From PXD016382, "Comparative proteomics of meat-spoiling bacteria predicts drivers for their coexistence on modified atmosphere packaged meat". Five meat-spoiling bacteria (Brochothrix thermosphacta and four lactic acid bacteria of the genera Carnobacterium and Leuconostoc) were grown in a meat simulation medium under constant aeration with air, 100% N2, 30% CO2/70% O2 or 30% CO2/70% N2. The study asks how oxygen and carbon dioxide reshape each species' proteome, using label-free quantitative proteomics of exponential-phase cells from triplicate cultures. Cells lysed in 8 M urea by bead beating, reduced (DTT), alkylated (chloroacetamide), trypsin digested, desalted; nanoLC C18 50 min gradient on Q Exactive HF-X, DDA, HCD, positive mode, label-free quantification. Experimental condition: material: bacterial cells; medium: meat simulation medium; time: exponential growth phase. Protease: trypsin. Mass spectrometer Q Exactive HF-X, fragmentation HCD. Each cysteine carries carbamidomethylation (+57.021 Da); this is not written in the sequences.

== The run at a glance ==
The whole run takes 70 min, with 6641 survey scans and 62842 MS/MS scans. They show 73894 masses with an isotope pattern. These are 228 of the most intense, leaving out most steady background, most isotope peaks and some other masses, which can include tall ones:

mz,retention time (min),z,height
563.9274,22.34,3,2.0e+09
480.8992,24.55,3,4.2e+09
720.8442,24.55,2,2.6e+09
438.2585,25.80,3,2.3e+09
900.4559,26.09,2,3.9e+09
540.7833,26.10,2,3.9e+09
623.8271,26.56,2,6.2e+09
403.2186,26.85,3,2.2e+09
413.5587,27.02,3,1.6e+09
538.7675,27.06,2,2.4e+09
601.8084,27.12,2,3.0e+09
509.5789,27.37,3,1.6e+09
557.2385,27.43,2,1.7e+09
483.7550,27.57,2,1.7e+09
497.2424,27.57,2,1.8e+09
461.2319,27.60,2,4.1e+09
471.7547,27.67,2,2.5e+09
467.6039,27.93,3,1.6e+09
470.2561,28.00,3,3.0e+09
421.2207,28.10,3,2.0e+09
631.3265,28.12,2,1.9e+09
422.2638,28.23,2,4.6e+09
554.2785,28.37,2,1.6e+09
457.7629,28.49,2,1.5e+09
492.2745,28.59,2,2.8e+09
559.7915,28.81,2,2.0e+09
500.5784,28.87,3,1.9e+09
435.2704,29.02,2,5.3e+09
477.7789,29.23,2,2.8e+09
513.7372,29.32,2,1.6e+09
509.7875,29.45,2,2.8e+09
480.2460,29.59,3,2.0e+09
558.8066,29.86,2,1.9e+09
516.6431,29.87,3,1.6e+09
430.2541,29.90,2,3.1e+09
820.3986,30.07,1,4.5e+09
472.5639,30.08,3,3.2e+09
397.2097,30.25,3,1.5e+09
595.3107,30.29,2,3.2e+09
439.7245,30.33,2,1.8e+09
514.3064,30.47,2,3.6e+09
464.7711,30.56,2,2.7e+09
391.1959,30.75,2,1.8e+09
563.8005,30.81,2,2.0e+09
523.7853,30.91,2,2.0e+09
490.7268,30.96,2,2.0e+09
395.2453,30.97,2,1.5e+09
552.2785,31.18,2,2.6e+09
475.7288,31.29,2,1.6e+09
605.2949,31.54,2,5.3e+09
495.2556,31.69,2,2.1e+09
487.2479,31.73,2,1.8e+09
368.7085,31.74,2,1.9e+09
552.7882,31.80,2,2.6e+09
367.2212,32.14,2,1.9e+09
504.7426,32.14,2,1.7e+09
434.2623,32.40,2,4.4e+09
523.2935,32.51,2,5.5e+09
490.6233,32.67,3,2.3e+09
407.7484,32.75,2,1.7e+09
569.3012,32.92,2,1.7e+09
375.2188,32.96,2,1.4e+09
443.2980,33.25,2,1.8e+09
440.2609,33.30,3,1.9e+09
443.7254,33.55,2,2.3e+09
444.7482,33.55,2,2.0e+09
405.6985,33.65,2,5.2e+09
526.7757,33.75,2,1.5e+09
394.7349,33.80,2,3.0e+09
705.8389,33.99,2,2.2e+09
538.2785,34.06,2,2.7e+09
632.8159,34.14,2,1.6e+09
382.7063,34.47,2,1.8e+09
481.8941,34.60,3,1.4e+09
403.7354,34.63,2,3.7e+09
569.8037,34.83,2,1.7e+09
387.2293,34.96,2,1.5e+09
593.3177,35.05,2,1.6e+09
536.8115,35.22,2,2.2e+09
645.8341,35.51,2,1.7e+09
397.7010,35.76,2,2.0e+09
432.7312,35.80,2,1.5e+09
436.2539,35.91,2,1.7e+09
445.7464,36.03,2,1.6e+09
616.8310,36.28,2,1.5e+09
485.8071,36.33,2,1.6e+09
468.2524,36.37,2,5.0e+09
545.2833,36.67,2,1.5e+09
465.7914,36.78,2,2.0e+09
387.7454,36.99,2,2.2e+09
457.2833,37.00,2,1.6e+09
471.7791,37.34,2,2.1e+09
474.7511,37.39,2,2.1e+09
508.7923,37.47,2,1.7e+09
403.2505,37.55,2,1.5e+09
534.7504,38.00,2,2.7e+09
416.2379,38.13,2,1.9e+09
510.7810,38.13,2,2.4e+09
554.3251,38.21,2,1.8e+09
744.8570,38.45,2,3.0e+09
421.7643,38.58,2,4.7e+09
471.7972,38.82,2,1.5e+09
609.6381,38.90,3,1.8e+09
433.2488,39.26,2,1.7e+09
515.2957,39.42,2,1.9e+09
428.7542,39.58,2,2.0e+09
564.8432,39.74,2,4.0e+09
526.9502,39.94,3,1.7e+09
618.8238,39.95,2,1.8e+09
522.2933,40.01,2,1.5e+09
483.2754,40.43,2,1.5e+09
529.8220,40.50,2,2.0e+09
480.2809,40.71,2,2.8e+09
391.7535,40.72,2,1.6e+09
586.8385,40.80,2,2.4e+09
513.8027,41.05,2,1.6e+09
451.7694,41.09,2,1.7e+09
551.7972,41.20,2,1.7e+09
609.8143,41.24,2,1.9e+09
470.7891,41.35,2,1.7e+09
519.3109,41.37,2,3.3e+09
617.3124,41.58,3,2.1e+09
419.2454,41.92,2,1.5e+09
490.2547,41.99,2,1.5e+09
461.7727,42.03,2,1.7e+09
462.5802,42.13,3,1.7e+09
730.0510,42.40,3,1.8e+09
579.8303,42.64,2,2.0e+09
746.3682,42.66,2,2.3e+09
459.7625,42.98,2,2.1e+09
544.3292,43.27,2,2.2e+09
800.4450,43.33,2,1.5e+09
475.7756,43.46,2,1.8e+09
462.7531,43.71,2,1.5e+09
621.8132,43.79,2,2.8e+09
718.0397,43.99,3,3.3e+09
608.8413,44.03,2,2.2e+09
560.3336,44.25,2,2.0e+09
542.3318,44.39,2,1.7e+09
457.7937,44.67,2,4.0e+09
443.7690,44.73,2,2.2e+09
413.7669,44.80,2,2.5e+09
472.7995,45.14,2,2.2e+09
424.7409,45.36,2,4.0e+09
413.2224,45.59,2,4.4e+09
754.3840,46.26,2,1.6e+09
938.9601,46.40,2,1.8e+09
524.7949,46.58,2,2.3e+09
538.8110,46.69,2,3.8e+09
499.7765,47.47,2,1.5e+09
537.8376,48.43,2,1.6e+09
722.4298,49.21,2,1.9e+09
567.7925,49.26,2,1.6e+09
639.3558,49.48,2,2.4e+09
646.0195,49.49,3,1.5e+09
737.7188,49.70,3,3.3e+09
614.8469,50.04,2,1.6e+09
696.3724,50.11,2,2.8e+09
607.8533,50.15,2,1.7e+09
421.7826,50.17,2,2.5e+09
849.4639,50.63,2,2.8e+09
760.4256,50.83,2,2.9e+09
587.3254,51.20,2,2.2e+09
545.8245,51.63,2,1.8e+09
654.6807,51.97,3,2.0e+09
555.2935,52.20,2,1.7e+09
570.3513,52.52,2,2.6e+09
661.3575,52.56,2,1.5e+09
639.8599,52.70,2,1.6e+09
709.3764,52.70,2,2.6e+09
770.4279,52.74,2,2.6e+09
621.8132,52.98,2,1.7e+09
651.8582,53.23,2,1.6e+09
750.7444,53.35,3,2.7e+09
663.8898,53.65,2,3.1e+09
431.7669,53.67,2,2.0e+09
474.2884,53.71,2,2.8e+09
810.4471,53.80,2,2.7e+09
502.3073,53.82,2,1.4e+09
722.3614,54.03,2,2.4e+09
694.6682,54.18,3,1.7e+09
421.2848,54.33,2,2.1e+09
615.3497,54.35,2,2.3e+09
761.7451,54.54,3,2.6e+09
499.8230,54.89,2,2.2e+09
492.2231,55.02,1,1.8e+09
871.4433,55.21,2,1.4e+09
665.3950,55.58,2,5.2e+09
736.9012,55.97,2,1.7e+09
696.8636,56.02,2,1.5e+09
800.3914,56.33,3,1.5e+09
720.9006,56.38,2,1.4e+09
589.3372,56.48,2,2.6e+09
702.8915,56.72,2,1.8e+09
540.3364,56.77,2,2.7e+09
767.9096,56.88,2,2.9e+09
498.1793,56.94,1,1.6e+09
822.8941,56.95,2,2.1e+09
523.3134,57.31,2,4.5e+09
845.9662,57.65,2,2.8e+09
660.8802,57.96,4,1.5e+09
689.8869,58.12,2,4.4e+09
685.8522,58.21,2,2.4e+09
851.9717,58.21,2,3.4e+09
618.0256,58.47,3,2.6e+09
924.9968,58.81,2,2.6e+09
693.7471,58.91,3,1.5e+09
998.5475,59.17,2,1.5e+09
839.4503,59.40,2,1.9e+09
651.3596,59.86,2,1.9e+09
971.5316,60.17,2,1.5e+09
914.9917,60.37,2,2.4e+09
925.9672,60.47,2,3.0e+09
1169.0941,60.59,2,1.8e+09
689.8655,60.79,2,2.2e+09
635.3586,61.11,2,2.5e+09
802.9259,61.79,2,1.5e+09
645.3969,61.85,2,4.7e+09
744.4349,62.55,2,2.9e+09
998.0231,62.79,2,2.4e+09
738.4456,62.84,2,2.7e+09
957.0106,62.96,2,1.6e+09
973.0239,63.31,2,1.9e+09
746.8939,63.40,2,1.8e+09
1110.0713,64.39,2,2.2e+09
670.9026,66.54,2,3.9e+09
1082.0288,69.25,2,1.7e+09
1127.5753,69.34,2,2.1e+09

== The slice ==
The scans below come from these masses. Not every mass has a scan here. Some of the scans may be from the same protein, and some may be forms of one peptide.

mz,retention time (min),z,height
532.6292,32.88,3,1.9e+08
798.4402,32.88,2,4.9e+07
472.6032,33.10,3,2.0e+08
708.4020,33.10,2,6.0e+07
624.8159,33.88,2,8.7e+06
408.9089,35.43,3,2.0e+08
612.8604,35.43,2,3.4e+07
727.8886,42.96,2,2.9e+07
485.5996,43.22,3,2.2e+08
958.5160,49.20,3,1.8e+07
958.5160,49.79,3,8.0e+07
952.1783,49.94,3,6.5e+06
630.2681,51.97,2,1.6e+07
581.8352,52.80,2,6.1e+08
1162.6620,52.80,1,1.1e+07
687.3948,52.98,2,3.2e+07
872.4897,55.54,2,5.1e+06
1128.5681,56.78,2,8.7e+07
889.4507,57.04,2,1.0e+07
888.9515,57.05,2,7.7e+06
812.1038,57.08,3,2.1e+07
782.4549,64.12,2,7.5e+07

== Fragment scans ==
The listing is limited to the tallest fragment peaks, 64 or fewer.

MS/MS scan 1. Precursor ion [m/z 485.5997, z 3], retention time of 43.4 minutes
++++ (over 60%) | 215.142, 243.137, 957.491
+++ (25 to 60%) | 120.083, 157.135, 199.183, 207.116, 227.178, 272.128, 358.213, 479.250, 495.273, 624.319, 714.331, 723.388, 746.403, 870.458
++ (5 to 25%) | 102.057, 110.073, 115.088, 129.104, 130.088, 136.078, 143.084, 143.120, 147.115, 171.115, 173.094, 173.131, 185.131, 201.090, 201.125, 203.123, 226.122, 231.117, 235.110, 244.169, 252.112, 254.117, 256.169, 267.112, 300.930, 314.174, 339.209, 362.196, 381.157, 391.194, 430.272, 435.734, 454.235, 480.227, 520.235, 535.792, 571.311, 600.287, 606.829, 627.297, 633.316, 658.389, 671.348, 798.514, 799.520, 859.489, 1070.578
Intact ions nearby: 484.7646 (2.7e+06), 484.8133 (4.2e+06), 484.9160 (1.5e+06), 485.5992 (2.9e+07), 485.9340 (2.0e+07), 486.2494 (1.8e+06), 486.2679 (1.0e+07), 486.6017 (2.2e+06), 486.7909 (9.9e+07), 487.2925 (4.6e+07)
Call: IEAAISFVEHNPK
Estimated probability: 99%
From: Carbamate kinase (arcC, A0AAW9JQ06)
Ions assigned:
102.057 → imm E
110.073 → imm H
115.088 → AA-28 internal
120.083 → imm F
129.104 → y1-18
130.088 → y1-17
143.084 → AA internal
147.115 → y1
157.135 → AI-28 internal
173.094 → EA-28 internal
173.131 → IS-28 internal
185.131 → AI internal
201.090 → EA internal
201.125 → IS internal
207.116 → SF-28 internal
215.142 → a2
235.110 → SF internal
243.137 → b2
244.169 → y2
252.112 → HN internal
254.117 → EAA-18 internal
256.169 → AAI internal
267.112 → EH internal
272.128 → EAA internal
314.174 → b3
358.213 → y3
362.196 → y6(2+)
381.157 → EHN internal
435.734 → y7(2+)
479.250 → y8(2+)
480.227 → VEHN internal
495.273 → y4
535.792 → y9(2+)
571.311 → y10(2+)
606.829 → y11(2+)
624.319 → y5
671.348 → y12(2+)
723.388 → y6
870.458 → y7
957.491 → y8
1070.578 → y9

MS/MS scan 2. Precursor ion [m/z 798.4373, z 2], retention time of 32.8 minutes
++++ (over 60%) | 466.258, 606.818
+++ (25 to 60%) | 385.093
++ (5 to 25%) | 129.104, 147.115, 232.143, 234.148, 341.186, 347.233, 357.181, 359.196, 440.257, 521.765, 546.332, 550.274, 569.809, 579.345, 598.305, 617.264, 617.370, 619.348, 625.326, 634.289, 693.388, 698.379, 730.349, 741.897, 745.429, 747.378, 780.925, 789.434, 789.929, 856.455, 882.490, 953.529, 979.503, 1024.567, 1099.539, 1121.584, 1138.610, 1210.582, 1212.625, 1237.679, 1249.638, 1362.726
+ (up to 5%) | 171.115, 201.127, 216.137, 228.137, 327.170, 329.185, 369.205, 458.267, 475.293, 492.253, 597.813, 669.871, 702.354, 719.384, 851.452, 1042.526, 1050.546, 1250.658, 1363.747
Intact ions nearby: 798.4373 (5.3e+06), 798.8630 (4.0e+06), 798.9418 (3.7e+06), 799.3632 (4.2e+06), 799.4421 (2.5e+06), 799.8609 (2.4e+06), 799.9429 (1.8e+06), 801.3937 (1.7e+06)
Call: LSGTVNAAHQAAQLSK
Estimated probability: 99%
From: DegV family protein (RAK27_17805, A0AAW9K8J9)
Ions assigned:
129.104 → y1-18
147.115 → y1
201.127 → b2
216.137 → y2-18
234.148 → y2
329.185 → QLS internal
341.186 → b4-18
347.233 → y3
359.196 → b4
440.257 → b5-18
458.267 → b5
475.293 → y4
546.332 → y5
569.809 → y11(2+)
617.370 → y6
619.348 → y12(2+)
625.326 → b13(2+)
669.871 → y13(2+)
698.379 → y14(2+)
741.897 → y15(2+)
745.429 → y7
789.434 → p-18(2+)
789.929 → p-17(2+)
851.452 → b9
882.490 → y8
953.529 → y9
979.503 → b10
1024.567 → y10
1050.546 → b11
1121.584 → b12
1138.610 → y11
1237.679 → y12
1249.638 → b13
1362.726 → b14

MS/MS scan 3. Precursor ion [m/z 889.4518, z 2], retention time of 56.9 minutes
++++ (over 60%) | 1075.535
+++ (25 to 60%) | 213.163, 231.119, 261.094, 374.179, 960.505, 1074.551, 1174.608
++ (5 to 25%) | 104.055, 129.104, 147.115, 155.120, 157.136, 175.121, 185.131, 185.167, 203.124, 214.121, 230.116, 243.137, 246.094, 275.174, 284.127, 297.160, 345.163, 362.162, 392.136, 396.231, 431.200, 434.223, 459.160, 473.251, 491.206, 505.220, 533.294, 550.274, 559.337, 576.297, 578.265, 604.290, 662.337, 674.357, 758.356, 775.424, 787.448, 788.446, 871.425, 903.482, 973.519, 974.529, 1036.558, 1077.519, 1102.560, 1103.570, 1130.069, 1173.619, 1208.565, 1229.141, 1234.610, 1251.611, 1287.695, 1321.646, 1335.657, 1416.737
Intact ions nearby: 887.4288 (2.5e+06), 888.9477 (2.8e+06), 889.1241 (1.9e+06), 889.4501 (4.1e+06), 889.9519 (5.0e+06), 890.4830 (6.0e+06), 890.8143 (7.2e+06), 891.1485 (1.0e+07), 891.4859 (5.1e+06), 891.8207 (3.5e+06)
Call: VMMELVN[Deamidated]GQLEVCVR
Estimated probability: 98%
From: DegV family protein (RAK27_17805, A0AAW9K8J9)
Ions assigned:
104.055 → imm M
175.121 → y1
203.124 → a2
231.119 → b2
362.162 → b3
374.179 → MEL internal
392.136 → MME internal
434.223 → y3
473.251 → MELV internal
491.206 → b4
505.220 → MMEL internal
533.294 → y4
576.297 → a5
604.290 → b5
662.337 → y5
775.424 → y6
903.482 → y7
960.505 → y8
1075.535 → y9
1174.608 → y10
1287.695 → y11
1416.737 → y12

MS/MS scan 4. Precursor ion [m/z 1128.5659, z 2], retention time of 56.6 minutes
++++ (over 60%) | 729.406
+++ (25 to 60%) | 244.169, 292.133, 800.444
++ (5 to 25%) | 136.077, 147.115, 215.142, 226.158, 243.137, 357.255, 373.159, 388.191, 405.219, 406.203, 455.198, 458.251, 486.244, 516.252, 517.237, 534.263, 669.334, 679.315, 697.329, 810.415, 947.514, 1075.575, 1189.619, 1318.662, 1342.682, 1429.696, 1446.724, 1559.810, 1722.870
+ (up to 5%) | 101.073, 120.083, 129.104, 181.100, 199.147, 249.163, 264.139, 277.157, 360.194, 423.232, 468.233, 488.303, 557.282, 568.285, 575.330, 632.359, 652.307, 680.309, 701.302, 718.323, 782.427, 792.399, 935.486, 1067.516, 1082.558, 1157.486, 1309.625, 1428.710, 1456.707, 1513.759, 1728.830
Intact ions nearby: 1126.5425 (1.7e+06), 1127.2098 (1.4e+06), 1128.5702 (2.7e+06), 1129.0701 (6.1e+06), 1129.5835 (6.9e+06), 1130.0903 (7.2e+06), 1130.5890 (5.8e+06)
Call: ELYQYIQENQFAPGSMLPK
Estimated probability: 99%
From: Carbamate kinase (arcC, A0AAW9JQ06)
Ions assigned:
101.073 → imm Q
120.083 → imm F
129.104 → y1-18
136.077 → imm Y
147.115 → y1
215.142 → a2
226.158 → y2-18
243.137 → b2
244.169 → y2
249.163 → LY-28 internal
264.139 → YQ-28 internal
277.157 → LY internal
292.133 → YQ internal
357.255 → y3
373.159 → PGSM internal
388.191 → b3-18
405.219 → LYQ internal
406.203 → b3
455.198 → YQY internal
486.244 → PGSML internal
516.252 → b4-18
517.237 → b4-17
534.263 → b4
568.285 → LYQY internal
575.330 → y5
669.334 → a5
679.315 → b5-18
697.329 → b5
729.406 → y7
782.427 → y8-18
792.399 → b6-18
800.444 → y8
810.415 → b6
947.514 → y9
1067.516 → b8
1075.575 → y10
1189.619 → y11
1309.625 → b10
1318.662 → y12
1428.710 → y13-18
1429.696 → y13-17
1446.724 → y13
1559.810 → y14
1722.870 → y15

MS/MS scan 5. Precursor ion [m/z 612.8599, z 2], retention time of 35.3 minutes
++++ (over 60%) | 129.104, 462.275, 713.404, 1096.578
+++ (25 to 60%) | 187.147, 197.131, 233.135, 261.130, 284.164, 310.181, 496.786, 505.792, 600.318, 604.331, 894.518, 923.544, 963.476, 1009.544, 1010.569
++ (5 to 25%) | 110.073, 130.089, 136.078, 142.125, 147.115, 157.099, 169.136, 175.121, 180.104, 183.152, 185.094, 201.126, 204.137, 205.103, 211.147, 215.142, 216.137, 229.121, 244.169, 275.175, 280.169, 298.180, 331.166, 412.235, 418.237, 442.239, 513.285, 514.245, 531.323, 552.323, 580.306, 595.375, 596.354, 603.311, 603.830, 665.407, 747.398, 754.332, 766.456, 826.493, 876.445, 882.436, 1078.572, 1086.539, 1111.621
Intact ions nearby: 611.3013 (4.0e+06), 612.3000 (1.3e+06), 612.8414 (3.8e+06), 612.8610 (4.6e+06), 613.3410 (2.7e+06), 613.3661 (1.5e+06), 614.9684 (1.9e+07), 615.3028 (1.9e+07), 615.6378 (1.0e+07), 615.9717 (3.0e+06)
Call: LTSPIISTHAGK
Estimated probability: 99%
From: DegV family protein (RAK27_17805, A0AAW9K8J9)
Ions assigned:
110.073 → imm H
129.104 → y1-18
130.089 → y1-17
147.115 → y1
157.099 → SP-28 internal
183.152 → PI-28 internal
185.094 → SP internal
187.147 → a2
197.131 → b2-18
201.126 → IS internal
204.137 → y2
211.147 → PI internal
215.142 → b2
275.175 → y3
280.169 → SPI-18 internal
284.164 → b3-18
298.180 → SPI internal
412.235 → y4
462.275 → y9(2+)
496.786 → y10-18(2+)
505.792 → y10(2+)
513.285 → y5
600.318 → y6
713.404 → y7
826.493 → y8
923.544 → y9
1010.569 → y10
1111.621 → y11
Probable co-eluting peptide: KSDGATLYITR, charge 2, m/z 612.84; its peaks: y1 175.121, b2 216.137, b3 331.166, y4 552.323, y5 665.407, y6 766.456, y8 894.518, y9 1009.544, y10 1096.578

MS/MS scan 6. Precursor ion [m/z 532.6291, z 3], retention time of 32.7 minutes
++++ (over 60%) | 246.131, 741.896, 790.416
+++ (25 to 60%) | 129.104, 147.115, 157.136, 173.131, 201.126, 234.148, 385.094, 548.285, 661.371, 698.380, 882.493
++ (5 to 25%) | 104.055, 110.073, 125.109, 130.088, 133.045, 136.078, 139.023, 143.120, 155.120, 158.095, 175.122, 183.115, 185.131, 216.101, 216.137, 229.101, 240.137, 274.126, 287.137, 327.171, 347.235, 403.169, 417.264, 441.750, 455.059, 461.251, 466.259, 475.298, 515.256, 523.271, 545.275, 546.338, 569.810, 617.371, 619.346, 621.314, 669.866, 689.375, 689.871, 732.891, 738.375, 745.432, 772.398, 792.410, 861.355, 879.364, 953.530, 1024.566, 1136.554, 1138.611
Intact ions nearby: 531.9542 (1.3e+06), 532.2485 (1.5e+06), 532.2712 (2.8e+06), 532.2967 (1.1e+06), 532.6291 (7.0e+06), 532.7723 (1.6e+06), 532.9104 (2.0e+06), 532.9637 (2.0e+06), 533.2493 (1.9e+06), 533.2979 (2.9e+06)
The same neutral mass as scan 2, at another charge and at about the same time. The peaks in common include scan 2's y9, y10, y11, y11(2+), y12(2+), y13(2+), y14(2+) and y15(2+).
Call: LSGTVNAAHQAAQLSK
Estimated probability: 99%
From: DegV family protein (RAK27_17805, A0AAW9K8J9)
Ions assigned:
110.073 → imm H
129.104 → y1-18
130.088 → y1-17
147.115 → y1
173.131 → a2
183.115 → b2-18
201.126 → b2
216.137 → y2-18
234.148 → y2
240.137 → b3-18
347.235 → y3
441.750 → y8(2+)
475.298 → y4
546.338 → y5
569.810 → y11(2+)
617.371 → y6
619.346 → y12(2+)
669.866 → y13(2+)
689.375 → y14-18(2+)
689.871 → y14-17(2+)
698.380 → y14(2+)
732.891 → y15-18(2+)
741.896 → y15(2+)
745.432 → y7
882.493 → y8
953.530 → y9
1024.566 → y10
1138.611 → y11
Probable co-eluting peptide: CIELSQSAR, charge 2, m/z 532.27; its peaks: y1 175.122, b2 274.126, b3 403.169, y4 461.251, y5 548.285, y6 661.371, y7 790.416

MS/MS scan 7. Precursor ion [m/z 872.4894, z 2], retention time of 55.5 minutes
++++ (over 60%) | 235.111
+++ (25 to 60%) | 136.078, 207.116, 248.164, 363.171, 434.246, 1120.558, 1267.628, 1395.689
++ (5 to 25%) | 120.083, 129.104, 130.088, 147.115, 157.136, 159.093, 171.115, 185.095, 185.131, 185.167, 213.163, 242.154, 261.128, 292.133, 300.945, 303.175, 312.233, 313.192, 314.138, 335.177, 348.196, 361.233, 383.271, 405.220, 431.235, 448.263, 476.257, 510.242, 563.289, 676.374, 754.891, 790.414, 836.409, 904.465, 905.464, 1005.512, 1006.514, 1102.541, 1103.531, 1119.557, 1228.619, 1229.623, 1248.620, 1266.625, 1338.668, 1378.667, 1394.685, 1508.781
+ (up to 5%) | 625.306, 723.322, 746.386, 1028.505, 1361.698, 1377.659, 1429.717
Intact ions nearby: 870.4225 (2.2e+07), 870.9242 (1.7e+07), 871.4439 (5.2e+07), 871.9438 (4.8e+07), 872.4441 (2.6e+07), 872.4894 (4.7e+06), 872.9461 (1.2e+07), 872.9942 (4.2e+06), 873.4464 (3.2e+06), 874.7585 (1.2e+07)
Call: IVVALGGNAILSTDASDK
Estimated probability: 90%
From: Carbamate kinase (arcC, A0AAW9JQ06)
Ions assigned:
129.104 → y1-18
130.088 → y1-17
147.115 → y1
185.167 → a2
213.163 → b2
312.233 → b3
383.271 → b4
723.322 → y7
836.409 → y8
1248.620 → y13
1361.698 → y14
Probable co-eluting peptide: YAIGAFNTNNLEWTK, charge 2, m/z 871.44; its peaks: b2 235.111, y2 248.164, b3 348.196, b4 405.220, y3 434.246, b5 476.257, y4 563.289, y5 676.374, y6 790.414, y7 904.465, y8 1005.512, y9 1119.557, y10 1266.625, y12 1394.685

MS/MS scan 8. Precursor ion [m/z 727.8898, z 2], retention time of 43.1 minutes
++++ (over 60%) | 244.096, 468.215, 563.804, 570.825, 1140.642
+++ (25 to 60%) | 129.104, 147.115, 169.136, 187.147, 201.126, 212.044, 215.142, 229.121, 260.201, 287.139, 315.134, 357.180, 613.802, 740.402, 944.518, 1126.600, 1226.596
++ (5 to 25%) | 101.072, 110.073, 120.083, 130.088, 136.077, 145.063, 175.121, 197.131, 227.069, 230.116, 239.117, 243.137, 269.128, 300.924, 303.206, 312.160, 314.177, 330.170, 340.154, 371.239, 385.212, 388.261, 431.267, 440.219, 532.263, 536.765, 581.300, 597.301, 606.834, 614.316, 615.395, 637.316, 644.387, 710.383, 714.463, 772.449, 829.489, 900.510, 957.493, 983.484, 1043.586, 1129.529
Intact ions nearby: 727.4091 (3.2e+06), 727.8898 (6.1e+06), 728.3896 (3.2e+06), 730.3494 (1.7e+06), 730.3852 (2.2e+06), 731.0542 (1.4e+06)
Same neutral mass as scan 1, at another charge and at about the same time. The peaks in common include that scan's b2, b3, y1, y8 and y11(2+).
Call: IEAAISFVEHNPK
Estimated probability: 90%
From: Carbamate kinase (arcC, A0AAW9JQ06)
Ions assigned:
110.073 → imm H
120.083 → imm F
129.104 → y1-18
130.088 → y1-17
147.115 → y1
215.142 → a2
243.137 → b2
314.177 → b3
385.212 → b4
597.301 → b11-18(2+)
606.834 → y11(2+)
957.493 → y8

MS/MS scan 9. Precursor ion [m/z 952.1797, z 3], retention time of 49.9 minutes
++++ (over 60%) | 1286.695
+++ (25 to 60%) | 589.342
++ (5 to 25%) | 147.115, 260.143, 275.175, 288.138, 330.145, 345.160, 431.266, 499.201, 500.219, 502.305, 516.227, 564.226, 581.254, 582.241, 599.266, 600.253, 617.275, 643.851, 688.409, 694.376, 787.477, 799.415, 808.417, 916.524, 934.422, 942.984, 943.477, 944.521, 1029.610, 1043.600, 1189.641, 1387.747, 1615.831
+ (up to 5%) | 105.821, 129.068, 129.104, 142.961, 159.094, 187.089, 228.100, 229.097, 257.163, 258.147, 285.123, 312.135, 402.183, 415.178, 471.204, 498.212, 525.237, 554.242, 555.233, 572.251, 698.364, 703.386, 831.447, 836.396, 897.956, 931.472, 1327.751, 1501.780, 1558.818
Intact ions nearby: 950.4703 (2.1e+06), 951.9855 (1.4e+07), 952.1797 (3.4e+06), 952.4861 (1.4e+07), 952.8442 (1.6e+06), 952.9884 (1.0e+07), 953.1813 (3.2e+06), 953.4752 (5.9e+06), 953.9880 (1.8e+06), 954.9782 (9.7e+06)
Call: [Gln->pyro-Glu]-QGNELIISHGNGPQVGNLVLQQQAAASK
Estimated probability: 90%
From: Carbamate kinase (arcC, A0AAW9JQ06)
Ions assigned:
129.104 → y1-18
147.115 → y1
229.097 → GNG internal
525.237 → b5
703.386 → y7
831.447 → y8
897.956 → b18-17(2+)
944.521 → y9
1043.600 → y10
1286.695 → y25(2+)
1327.751 → y13

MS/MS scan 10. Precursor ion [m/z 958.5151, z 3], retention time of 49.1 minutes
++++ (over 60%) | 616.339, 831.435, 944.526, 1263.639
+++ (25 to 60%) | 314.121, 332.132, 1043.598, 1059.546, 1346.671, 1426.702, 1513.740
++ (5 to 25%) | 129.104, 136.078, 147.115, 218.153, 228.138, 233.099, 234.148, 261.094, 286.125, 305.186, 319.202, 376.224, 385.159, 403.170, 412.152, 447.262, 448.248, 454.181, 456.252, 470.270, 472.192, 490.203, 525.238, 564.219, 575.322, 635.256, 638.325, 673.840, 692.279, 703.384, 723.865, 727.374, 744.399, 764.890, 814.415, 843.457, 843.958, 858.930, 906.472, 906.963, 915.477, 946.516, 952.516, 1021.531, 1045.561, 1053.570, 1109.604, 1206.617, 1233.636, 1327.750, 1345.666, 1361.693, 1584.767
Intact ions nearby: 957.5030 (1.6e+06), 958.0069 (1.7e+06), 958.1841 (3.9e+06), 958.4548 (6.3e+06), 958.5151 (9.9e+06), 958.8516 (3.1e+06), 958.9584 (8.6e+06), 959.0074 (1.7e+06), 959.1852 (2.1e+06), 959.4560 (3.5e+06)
Call: QGNELIISHGN[Deamidated]GPQVGNLVLQQQAAASK picked at isotope +1
Estimated probability: 75%
Not ruled out: QGN[Deamidated]ELIISHGNGPQVGNLVLQQQAAASK picked at isotope +1 (5%)
From: Carbamate kinase (arcC, A0AAW9JQ06)
Ions assigned (best match):
129.104 → y1-18
147.115 → y1
234.148 → y2
305.186 → y3
376.224 → y4
412.152 → b4-17
447.262 → y5
470.270 → NELI internal
525.238 → b5-17
575.322 → y6
638.325 → b6-17
703.384 → y7
723.865 → b14(2+)
764.890 → b15-17(2+)
814.415 → y8-17
831.435 → y8
858.930 → b17(2+)
906.472 → b18-18(2+)
906.963 → b18-17(2+)
915.477 → b18(2+)
944.526 → y9
1043.598 → y10
1109.604 → y22(2+)
1327.750 → y13

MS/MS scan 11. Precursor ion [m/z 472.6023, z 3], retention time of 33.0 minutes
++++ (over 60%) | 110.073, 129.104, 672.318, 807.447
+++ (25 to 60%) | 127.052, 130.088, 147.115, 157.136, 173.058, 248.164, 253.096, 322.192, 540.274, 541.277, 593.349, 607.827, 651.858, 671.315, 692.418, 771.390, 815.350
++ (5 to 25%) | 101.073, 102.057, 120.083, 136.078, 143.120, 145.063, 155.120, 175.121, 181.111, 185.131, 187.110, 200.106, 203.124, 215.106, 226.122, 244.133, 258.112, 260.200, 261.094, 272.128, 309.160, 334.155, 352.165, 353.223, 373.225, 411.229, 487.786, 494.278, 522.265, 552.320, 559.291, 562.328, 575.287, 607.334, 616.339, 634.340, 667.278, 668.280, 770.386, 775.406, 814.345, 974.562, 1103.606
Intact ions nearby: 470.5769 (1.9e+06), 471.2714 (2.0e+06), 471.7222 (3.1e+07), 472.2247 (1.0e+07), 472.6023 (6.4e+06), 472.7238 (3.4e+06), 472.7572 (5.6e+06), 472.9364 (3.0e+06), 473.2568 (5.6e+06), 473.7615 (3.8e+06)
Call: LAQEGADKETILK
Estimated probability: 99%
From: DegV family protein (RAK27_17805, A0AAW9K8J9)
Ions assigned:
101.073 → imm Q
102.057 → imm E
129.104 → y1-18
130.088 → y1-17
147.115 → y1
157.136 → a2
185.131 → b2
258.112 → EGA internal
260.200 → y2
487.786 → y9(2+)
522.265 → b10(2+)
607.334 → y11-18(2+)
607.827 → y11-17(2+)
616.339 → y11(2+)
651.858 → y12(2+)
974.562 → y9
1103.606 → y10
Probable co-eluting peptide: GDVMEYTK, charge 2, m/z 471.72; its peaks: b2 173.058, y2 248.164, b3 272.128, y3 411.229, y4 540.274, y5 671.315, y6 770.386

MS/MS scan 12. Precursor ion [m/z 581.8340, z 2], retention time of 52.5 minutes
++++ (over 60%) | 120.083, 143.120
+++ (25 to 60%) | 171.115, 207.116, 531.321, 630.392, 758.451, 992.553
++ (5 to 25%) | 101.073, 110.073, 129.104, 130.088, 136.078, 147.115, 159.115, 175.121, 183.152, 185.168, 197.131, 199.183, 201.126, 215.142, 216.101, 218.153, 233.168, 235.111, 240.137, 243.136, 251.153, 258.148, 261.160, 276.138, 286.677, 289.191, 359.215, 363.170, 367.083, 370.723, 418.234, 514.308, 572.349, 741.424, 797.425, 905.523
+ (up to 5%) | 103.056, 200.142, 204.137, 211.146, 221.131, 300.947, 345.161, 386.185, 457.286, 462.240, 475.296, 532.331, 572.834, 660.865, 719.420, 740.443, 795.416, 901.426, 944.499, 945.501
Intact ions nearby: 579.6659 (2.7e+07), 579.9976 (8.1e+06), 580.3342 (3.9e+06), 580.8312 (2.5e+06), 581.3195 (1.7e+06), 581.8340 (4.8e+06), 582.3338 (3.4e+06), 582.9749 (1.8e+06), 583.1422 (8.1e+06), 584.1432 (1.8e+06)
Call: GLSFQVLEAAK
Estimated probability: 99%
From: DegV family protein (RAK27_17805, A0AAW9K8J9)
Ions assigned:
101.073 → imm Q
120.083 → imm F
129.104 → y1-18
130.088 → y1-17
143.120 → a2
147.115 → y1
171.115 → b2
200.142 → y2-18
201.126 → y2-17
207.116 → SF-28 internal
215.142 → LE-28 internal
218.153 → y2
235.111 → SF internal
240.137 → b3-18
243.136 → LE internal
258.148 → b3
276.138 → FQ internal
289.191 → y3
345.161 → SFQ-18 internal
363.170 → SFQ internal
370.723 → y7-18(2+)
418.234 → y4
462.240 → SFQV internal
531.321 → y5
572.834 → p-18(2+)
630.392 → y6
740.443 → y7-18
741.424 → y7-17
758.451 → y7
905.523 → y8
992.553 → y9

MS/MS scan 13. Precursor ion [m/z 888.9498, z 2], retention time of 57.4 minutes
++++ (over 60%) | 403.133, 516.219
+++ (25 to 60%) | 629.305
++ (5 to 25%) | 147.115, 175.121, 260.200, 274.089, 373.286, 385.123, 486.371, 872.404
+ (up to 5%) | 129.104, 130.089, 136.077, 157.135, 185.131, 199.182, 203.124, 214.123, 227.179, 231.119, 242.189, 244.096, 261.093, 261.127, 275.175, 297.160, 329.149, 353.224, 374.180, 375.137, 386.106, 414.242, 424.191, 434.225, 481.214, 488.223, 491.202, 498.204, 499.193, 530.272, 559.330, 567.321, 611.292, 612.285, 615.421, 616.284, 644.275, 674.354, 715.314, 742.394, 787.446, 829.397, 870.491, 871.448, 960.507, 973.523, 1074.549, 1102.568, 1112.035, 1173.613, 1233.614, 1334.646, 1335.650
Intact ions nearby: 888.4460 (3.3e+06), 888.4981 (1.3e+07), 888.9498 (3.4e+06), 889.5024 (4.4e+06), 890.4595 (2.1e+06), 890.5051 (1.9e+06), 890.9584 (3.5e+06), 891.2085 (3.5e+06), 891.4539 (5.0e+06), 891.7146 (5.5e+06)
Call: ALEGATMEWIDGNLGAK picked at isotope +1
Estimated probability: 90%
From: Fe-S cluster assembly protein SufB (sufB, A0AAW9K441)
Ions assigned:
129.104 → y1-18
130.089 → y1-17
147.115 → y1
157.135 → a2
185.131 → b2
275.175 → y3
559.330 → y6
674.354 → y7
787.446 → y8
973.523 → y9
1102.568 → y10
1233.614 → y11
1334.646 → y12
1335.650 → y12 13C

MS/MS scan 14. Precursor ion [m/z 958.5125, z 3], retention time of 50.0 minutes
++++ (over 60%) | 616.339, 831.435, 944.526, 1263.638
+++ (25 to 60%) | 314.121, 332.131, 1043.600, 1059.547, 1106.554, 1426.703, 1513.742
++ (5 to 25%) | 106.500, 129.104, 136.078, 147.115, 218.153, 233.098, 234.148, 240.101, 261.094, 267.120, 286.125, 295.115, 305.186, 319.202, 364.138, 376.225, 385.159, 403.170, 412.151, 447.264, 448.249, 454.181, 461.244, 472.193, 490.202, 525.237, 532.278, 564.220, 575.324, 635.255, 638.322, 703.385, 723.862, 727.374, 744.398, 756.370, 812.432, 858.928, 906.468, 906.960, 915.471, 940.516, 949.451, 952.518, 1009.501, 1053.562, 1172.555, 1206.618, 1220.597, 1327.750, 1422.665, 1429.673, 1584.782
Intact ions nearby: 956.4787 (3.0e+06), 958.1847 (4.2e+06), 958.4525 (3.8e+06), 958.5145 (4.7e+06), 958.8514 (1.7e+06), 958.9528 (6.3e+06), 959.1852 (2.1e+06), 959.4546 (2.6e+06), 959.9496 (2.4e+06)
Call: QGN[Deamidated]ELIISHGNGPQVGNLVLQQQAAASK picked at isotope +1
Estimated probability: 40%
Not ruled out: QGNELIISHGN[Deamidated]GPQVGNLVLQQQAAASK picked at isotope +1 (35%); Q[Deamidated]GNELIISHGNGPQVGNLVLQQQAAASK picked at isotope +1 (10%)
From: Carbamate kinase (arcC, A0AAW9JQ06)
Ions assigned (best match):
129.104 → y1-18
147.115 → y1
234.148 → y2
305.186 → y3
376.225 → y4
412.151 → b4-18
447.264 → y5
525.237 → b5-18
575.324 → y6
638.322 → b6-18
703.385 → y7
723.862 → b14(2+)
831.435 → y8
858.928 → b17(2+)
906.468 → b18-18(2+)
906.960 → b18-17(2+)
915.471 → b18(2+)
940.516 → y19(2+)
944.526 → y9
1043.600 → y10
1327.750 → y13
1584.782 → b16-18

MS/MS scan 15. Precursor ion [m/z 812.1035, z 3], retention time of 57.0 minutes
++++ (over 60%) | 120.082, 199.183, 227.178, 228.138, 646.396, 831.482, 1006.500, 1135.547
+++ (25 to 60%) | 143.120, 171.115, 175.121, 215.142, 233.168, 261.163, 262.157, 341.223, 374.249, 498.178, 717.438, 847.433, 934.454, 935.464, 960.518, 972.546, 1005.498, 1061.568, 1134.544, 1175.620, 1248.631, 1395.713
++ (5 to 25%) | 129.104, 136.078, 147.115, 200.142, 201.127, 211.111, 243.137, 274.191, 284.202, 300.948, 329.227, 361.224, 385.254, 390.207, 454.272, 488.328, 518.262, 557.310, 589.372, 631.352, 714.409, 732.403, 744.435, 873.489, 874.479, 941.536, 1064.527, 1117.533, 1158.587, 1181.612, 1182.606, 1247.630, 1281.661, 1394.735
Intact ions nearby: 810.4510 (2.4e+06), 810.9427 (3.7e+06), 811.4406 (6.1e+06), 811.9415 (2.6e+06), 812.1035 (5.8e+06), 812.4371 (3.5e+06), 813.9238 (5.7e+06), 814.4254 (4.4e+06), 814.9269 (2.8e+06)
Call: AVITSLENLGNFNTENAGTTIVR
Estimated probability: 99%
From: Carbamate kinase (arcC, A0AAW9JQ06)
Ions assigned:
120.082 → imm F
143.120 → a2
171.115 → b2
175.121 → y1
274.191 → y2
284.202 → b3
385.254 → b4
454.272 → b5-18
488.328 → y4
589.372 → y5
646.396 → y6
714.409 → b7
717.438 → y7
831.482 → y8
941.536 → b9
960.518 → y9
1061.568 → y10
1158.587 → y11-17
1175.620 → y11
Probable co-eluting peptide: ILFLEASDEELVSR, charge 2, m/z 810.94; its peaks: b2 227.178, y3 361.224, b3 374.249, y6 732.403, y8 934.454, y9 1005.498, y10 1134.544, y11 1247.630

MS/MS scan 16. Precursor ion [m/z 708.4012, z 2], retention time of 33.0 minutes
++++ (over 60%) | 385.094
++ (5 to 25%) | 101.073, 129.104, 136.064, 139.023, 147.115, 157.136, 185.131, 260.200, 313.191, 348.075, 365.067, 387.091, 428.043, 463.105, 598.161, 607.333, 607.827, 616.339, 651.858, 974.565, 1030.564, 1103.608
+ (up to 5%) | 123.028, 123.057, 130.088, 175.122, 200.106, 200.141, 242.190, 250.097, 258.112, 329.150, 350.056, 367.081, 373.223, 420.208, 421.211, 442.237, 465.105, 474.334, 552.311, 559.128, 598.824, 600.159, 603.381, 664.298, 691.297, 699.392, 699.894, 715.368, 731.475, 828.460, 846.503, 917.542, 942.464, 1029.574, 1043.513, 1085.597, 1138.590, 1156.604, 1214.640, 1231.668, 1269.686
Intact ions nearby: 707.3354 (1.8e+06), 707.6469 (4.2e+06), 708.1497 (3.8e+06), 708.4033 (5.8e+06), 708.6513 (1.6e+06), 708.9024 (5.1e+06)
The same neutral mass as scan 11, at another charge and at about the same time. The peaks in common include scan 11's b2, y1, y2, y9, y10, y11(2+) and y12(2+).
Call: LAQEGADKETILK
Estimated probability: 99%
From: DegV family protein (RAK27_17805, A0AAW9K8J9)
Ions assigned:
101.073 → imm Q
129.104 → y1-18
130.088 → y1-17
147.115 → y1
157.136 → a2
185.131 → b2
242.190 → y2-18
258.112 → EGA internal
260.200 → y2
313.191 → b3
329.150 → AQE internal
442.237 → b4
474.334 → y4
552.311 → y10(2+)
603.381 → y5
607.333 → y11-18(2+)
607.827 → y11-17(2+)
616.339 → y11(2+)
651.858 → y12(2+)
699.392 → p-18(2+)
699.894 → p-18(2+) 13C
731.475 → y6
846.503 → y7
917.542 → y8
942.464 → b9
974.565 → y9
1043.513 → b10
1085.597 → y10-18
1103.608 → y10
1138.590 → b11-18
1156.604 → b11
1214.640 → y11-17
1231.668 → y11
1269.686 → b12

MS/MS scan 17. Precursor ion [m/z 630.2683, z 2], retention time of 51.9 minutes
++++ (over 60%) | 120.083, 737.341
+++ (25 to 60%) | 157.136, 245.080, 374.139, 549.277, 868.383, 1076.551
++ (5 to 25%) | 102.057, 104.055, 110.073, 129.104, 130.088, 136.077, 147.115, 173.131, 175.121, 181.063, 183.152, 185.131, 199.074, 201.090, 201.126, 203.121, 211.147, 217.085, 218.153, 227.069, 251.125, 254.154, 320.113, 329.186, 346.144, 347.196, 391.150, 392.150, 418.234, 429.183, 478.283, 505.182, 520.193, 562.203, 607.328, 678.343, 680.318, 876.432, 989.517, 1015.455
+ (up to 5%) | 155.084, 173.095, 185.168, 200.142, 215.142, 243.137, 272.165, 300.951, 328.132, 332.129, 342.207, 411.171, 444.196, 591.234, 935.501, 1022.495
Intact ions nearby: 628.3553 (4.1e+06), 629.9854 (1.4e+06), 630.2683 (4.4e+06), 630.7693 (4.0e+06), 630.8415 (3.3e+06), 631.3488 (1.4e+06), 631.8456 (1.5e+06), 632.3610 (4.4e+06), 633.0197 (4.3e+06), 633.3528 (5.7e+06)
Call: EDFMGMMAEAK
Estimated probability: 99%
From: DegV family protein (RAK27_17805, A0AAW9K8J9)
Ions assigned:
102.057 → a1
104.055 → imm M
120.083 → imm F
129.104 → y1-18
130.088 → y1-17
147.115 → y1
173.095 → AE-28 internal
200.142 → y2-18
201.090 → AE internal
201.126 → y2-17
217.085 → a2
218.153 → y2
227.069 → b2-18
245.080 → b2
320.113 → MGM internal
329.186 → y3-18
332.129 → MAE internal
347.196 → y3
374.139 → b3-18
391.150 → GMMA internal
392.150 → b3
418.234 → y4
505.182 → b4-18
549.277 → y5
562.203 → b5-18
680.318 → y6
737.341 → y7
868.383 → y8
1015.455 → y9

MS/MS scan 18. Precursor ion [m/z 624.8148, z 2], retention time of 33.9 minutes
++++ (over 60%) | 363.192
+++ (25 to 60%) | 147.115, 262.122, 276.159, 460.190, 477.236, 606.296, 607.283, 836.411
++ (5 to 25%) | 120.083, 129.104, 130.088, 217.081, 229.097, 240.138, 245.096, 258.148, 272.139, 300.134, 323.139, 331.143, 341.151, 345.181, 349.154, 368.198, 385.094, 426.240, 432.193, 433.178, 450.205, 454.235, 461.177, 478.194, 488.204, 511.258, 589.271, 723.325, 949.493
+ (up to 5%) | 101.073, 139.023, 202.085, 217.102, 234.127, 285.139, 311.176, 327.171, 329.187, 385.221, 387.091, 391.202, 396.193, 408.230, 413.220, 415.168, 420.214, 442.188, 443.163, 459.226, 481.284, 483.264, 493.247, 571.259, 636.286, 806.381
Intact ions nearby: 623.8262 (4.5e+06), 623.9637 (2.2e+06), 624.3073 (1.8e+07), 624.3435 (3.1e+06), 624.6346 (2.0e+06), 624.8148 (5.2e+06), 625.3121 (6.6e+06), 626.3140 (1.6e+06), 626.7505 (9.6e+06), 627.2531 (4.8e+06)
Compared with scan 7, this peptide measures about 495.35 Da lighter. The peaks in common include scan 7's y1, y7 and y8.
Call: GGNAILSTDASDK
Estimated probability: 99%
From: Carbamate kinase (arcC, A0AAW9JQ06)
Ions assigned:
129.104 → y1-18
130.088 → y1-17
147.115 → y1
229.097 → b3
272.139 → a4
300.134 → b4
396.193 → b5-17
413.220 → b5
420.214 → y4
636.286 → y6
723.325 → y7
836.411 → y8
949.493 → y9

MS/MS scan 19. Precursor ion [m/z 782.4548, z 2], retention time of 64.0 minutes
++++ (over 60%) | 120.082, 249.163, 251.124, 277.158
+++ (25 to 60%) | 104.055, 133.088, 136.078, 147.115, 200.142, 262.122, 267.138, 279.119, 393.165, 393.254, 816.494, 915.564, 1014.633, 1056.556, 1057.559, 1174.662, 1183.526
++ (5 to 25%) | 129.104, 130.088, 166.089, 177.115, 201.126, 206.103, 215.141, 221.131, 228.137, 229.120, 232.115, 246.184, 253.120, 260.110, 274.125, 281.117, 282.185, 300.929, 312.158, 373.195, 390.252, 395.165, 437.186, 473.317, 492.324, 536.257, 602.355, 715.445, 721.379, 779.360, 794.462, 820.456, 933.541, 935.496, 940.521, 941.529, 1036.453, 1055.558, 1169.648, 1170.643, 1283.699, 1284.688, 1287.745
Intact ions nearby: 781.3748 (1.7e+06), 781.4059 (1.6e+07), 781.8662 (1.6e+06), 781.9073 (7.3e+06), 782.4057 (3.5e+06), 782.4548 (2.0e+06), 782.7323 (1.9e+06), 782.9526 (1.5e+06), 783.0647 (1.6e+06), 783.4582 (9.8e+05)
Call: LYICVVTLENLVK
Estimated probability: 99%
From: DegV family protein (RAK27_17805, A0AAW9K8J9)
Ions assigned:
129.104 → y1-18
130.088 → y1-17
136.078 → imm Y
147.115 → y1
246.184 → y2
249.163 → a2
277.158 → b2
373.195 → ICV internal
473.317 → y4
536.257 → YICV internal
602.355 → y5
715.445 → y6
816.494 → y7
915.564 → y8
1014.633 → y9
1174.662 → y10
1287.745 → y11
Probable co-eluting peptide: MFNLDFDSVVFVK, charge 2, m/z 780.90; its peaks: b2 279.119, b3 393.165, y3 393.254, y4 492.324, y8 940.521, y9 1055.558

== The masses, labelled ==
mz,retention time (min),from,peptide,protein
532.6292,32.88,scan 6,LSGTVNAAHQAAQLSK,DegV family protein (A0AAW9K8J9)
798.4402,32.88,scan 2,LSGTVNAAHQAAQLSK,DegV family protein (A0AAW9K8J9)
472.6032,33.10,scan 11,LAQEGADKETILK,DegV family protein (A0AAW9K8J9)
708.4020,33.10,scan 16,LAQEGADKETILK,DegV family protein (A0AAW9K8J9)
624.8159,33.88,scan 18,GGNAILSTDASDK,arcC
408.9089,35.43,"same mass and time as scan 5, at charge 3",LTSPIISTHAGK,DegV family protein (A0AAW9K8J9)
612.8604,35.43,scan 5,LTSPIISTHAGK,DegV family protein (A0AAW9K8J9)
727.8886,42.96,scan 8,IEAAISFVEHNPK,arcC
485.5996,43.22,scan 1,IEAAISFVEHNPK,arcC
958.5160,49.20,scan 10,QGNELIISHGN[Deamidated]GPQVGNLVLQQQAAASK picked at isotope +1 (uncertain),arcC
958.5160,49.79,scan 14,QGN[Deamidated]ELIISHGNGPQVGNLVLQQQAAASK picked at isotope +1 (uncertain),arcC
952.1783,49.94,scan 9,[Gln->pyro-Glu]-QGNELIISHGNGPQVGNLVLQQQAAASK,arcC
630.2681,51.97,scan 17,EDFMGMMAEAK,DegV family protein (A0AAW9K8J9)
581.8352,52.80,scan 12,GLSFQVLEAAK,DegV family protein (A0AAW9K8J9)
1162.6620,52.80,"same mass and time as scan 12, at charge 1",GLSFQVLEAAK,DegV family protein (A0AAW9K8J9)
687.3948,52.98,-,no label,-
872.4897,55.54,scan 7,IVVALGGNAILSTDASDK,arcC
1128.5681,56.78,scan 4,ELYQYIQENQFAPGSMLPK,arcC
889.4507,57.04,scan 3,VMMELVN[Deamidated]GQLEVCVR,DegV family protein (A0AAW9K8J9)
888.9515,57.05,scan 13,ALEGATMEWIDGNLGAK picked at isotope +1,sufB
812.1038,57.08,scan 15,AVITSLENLGNFNTENAGTTIVR,arcC
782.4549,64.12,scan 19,LYICVVTLENLVK,DegV family protein (A0AAW9K8J9)

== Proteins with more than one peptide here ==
- Scans 1, 4, 7, 8, 9, 10, 14, 15 and 18: 6 peptides of Carbamate kinase (arcC, A0AAW9JQ06). These scans cover residues 6-23, 42-69, 257-288 and 291-313 of its 314 residues.
- Scans 2, 3, 5, 6, 11, 12, 16, 17 and 19: 7 peptides of DegV family protein (RAK27_17805, A0AAW9K8J9). These scans cover residues 47-57, 93-108, 122-145, 156-168, 187-201 and 259-270 of its 280 residues.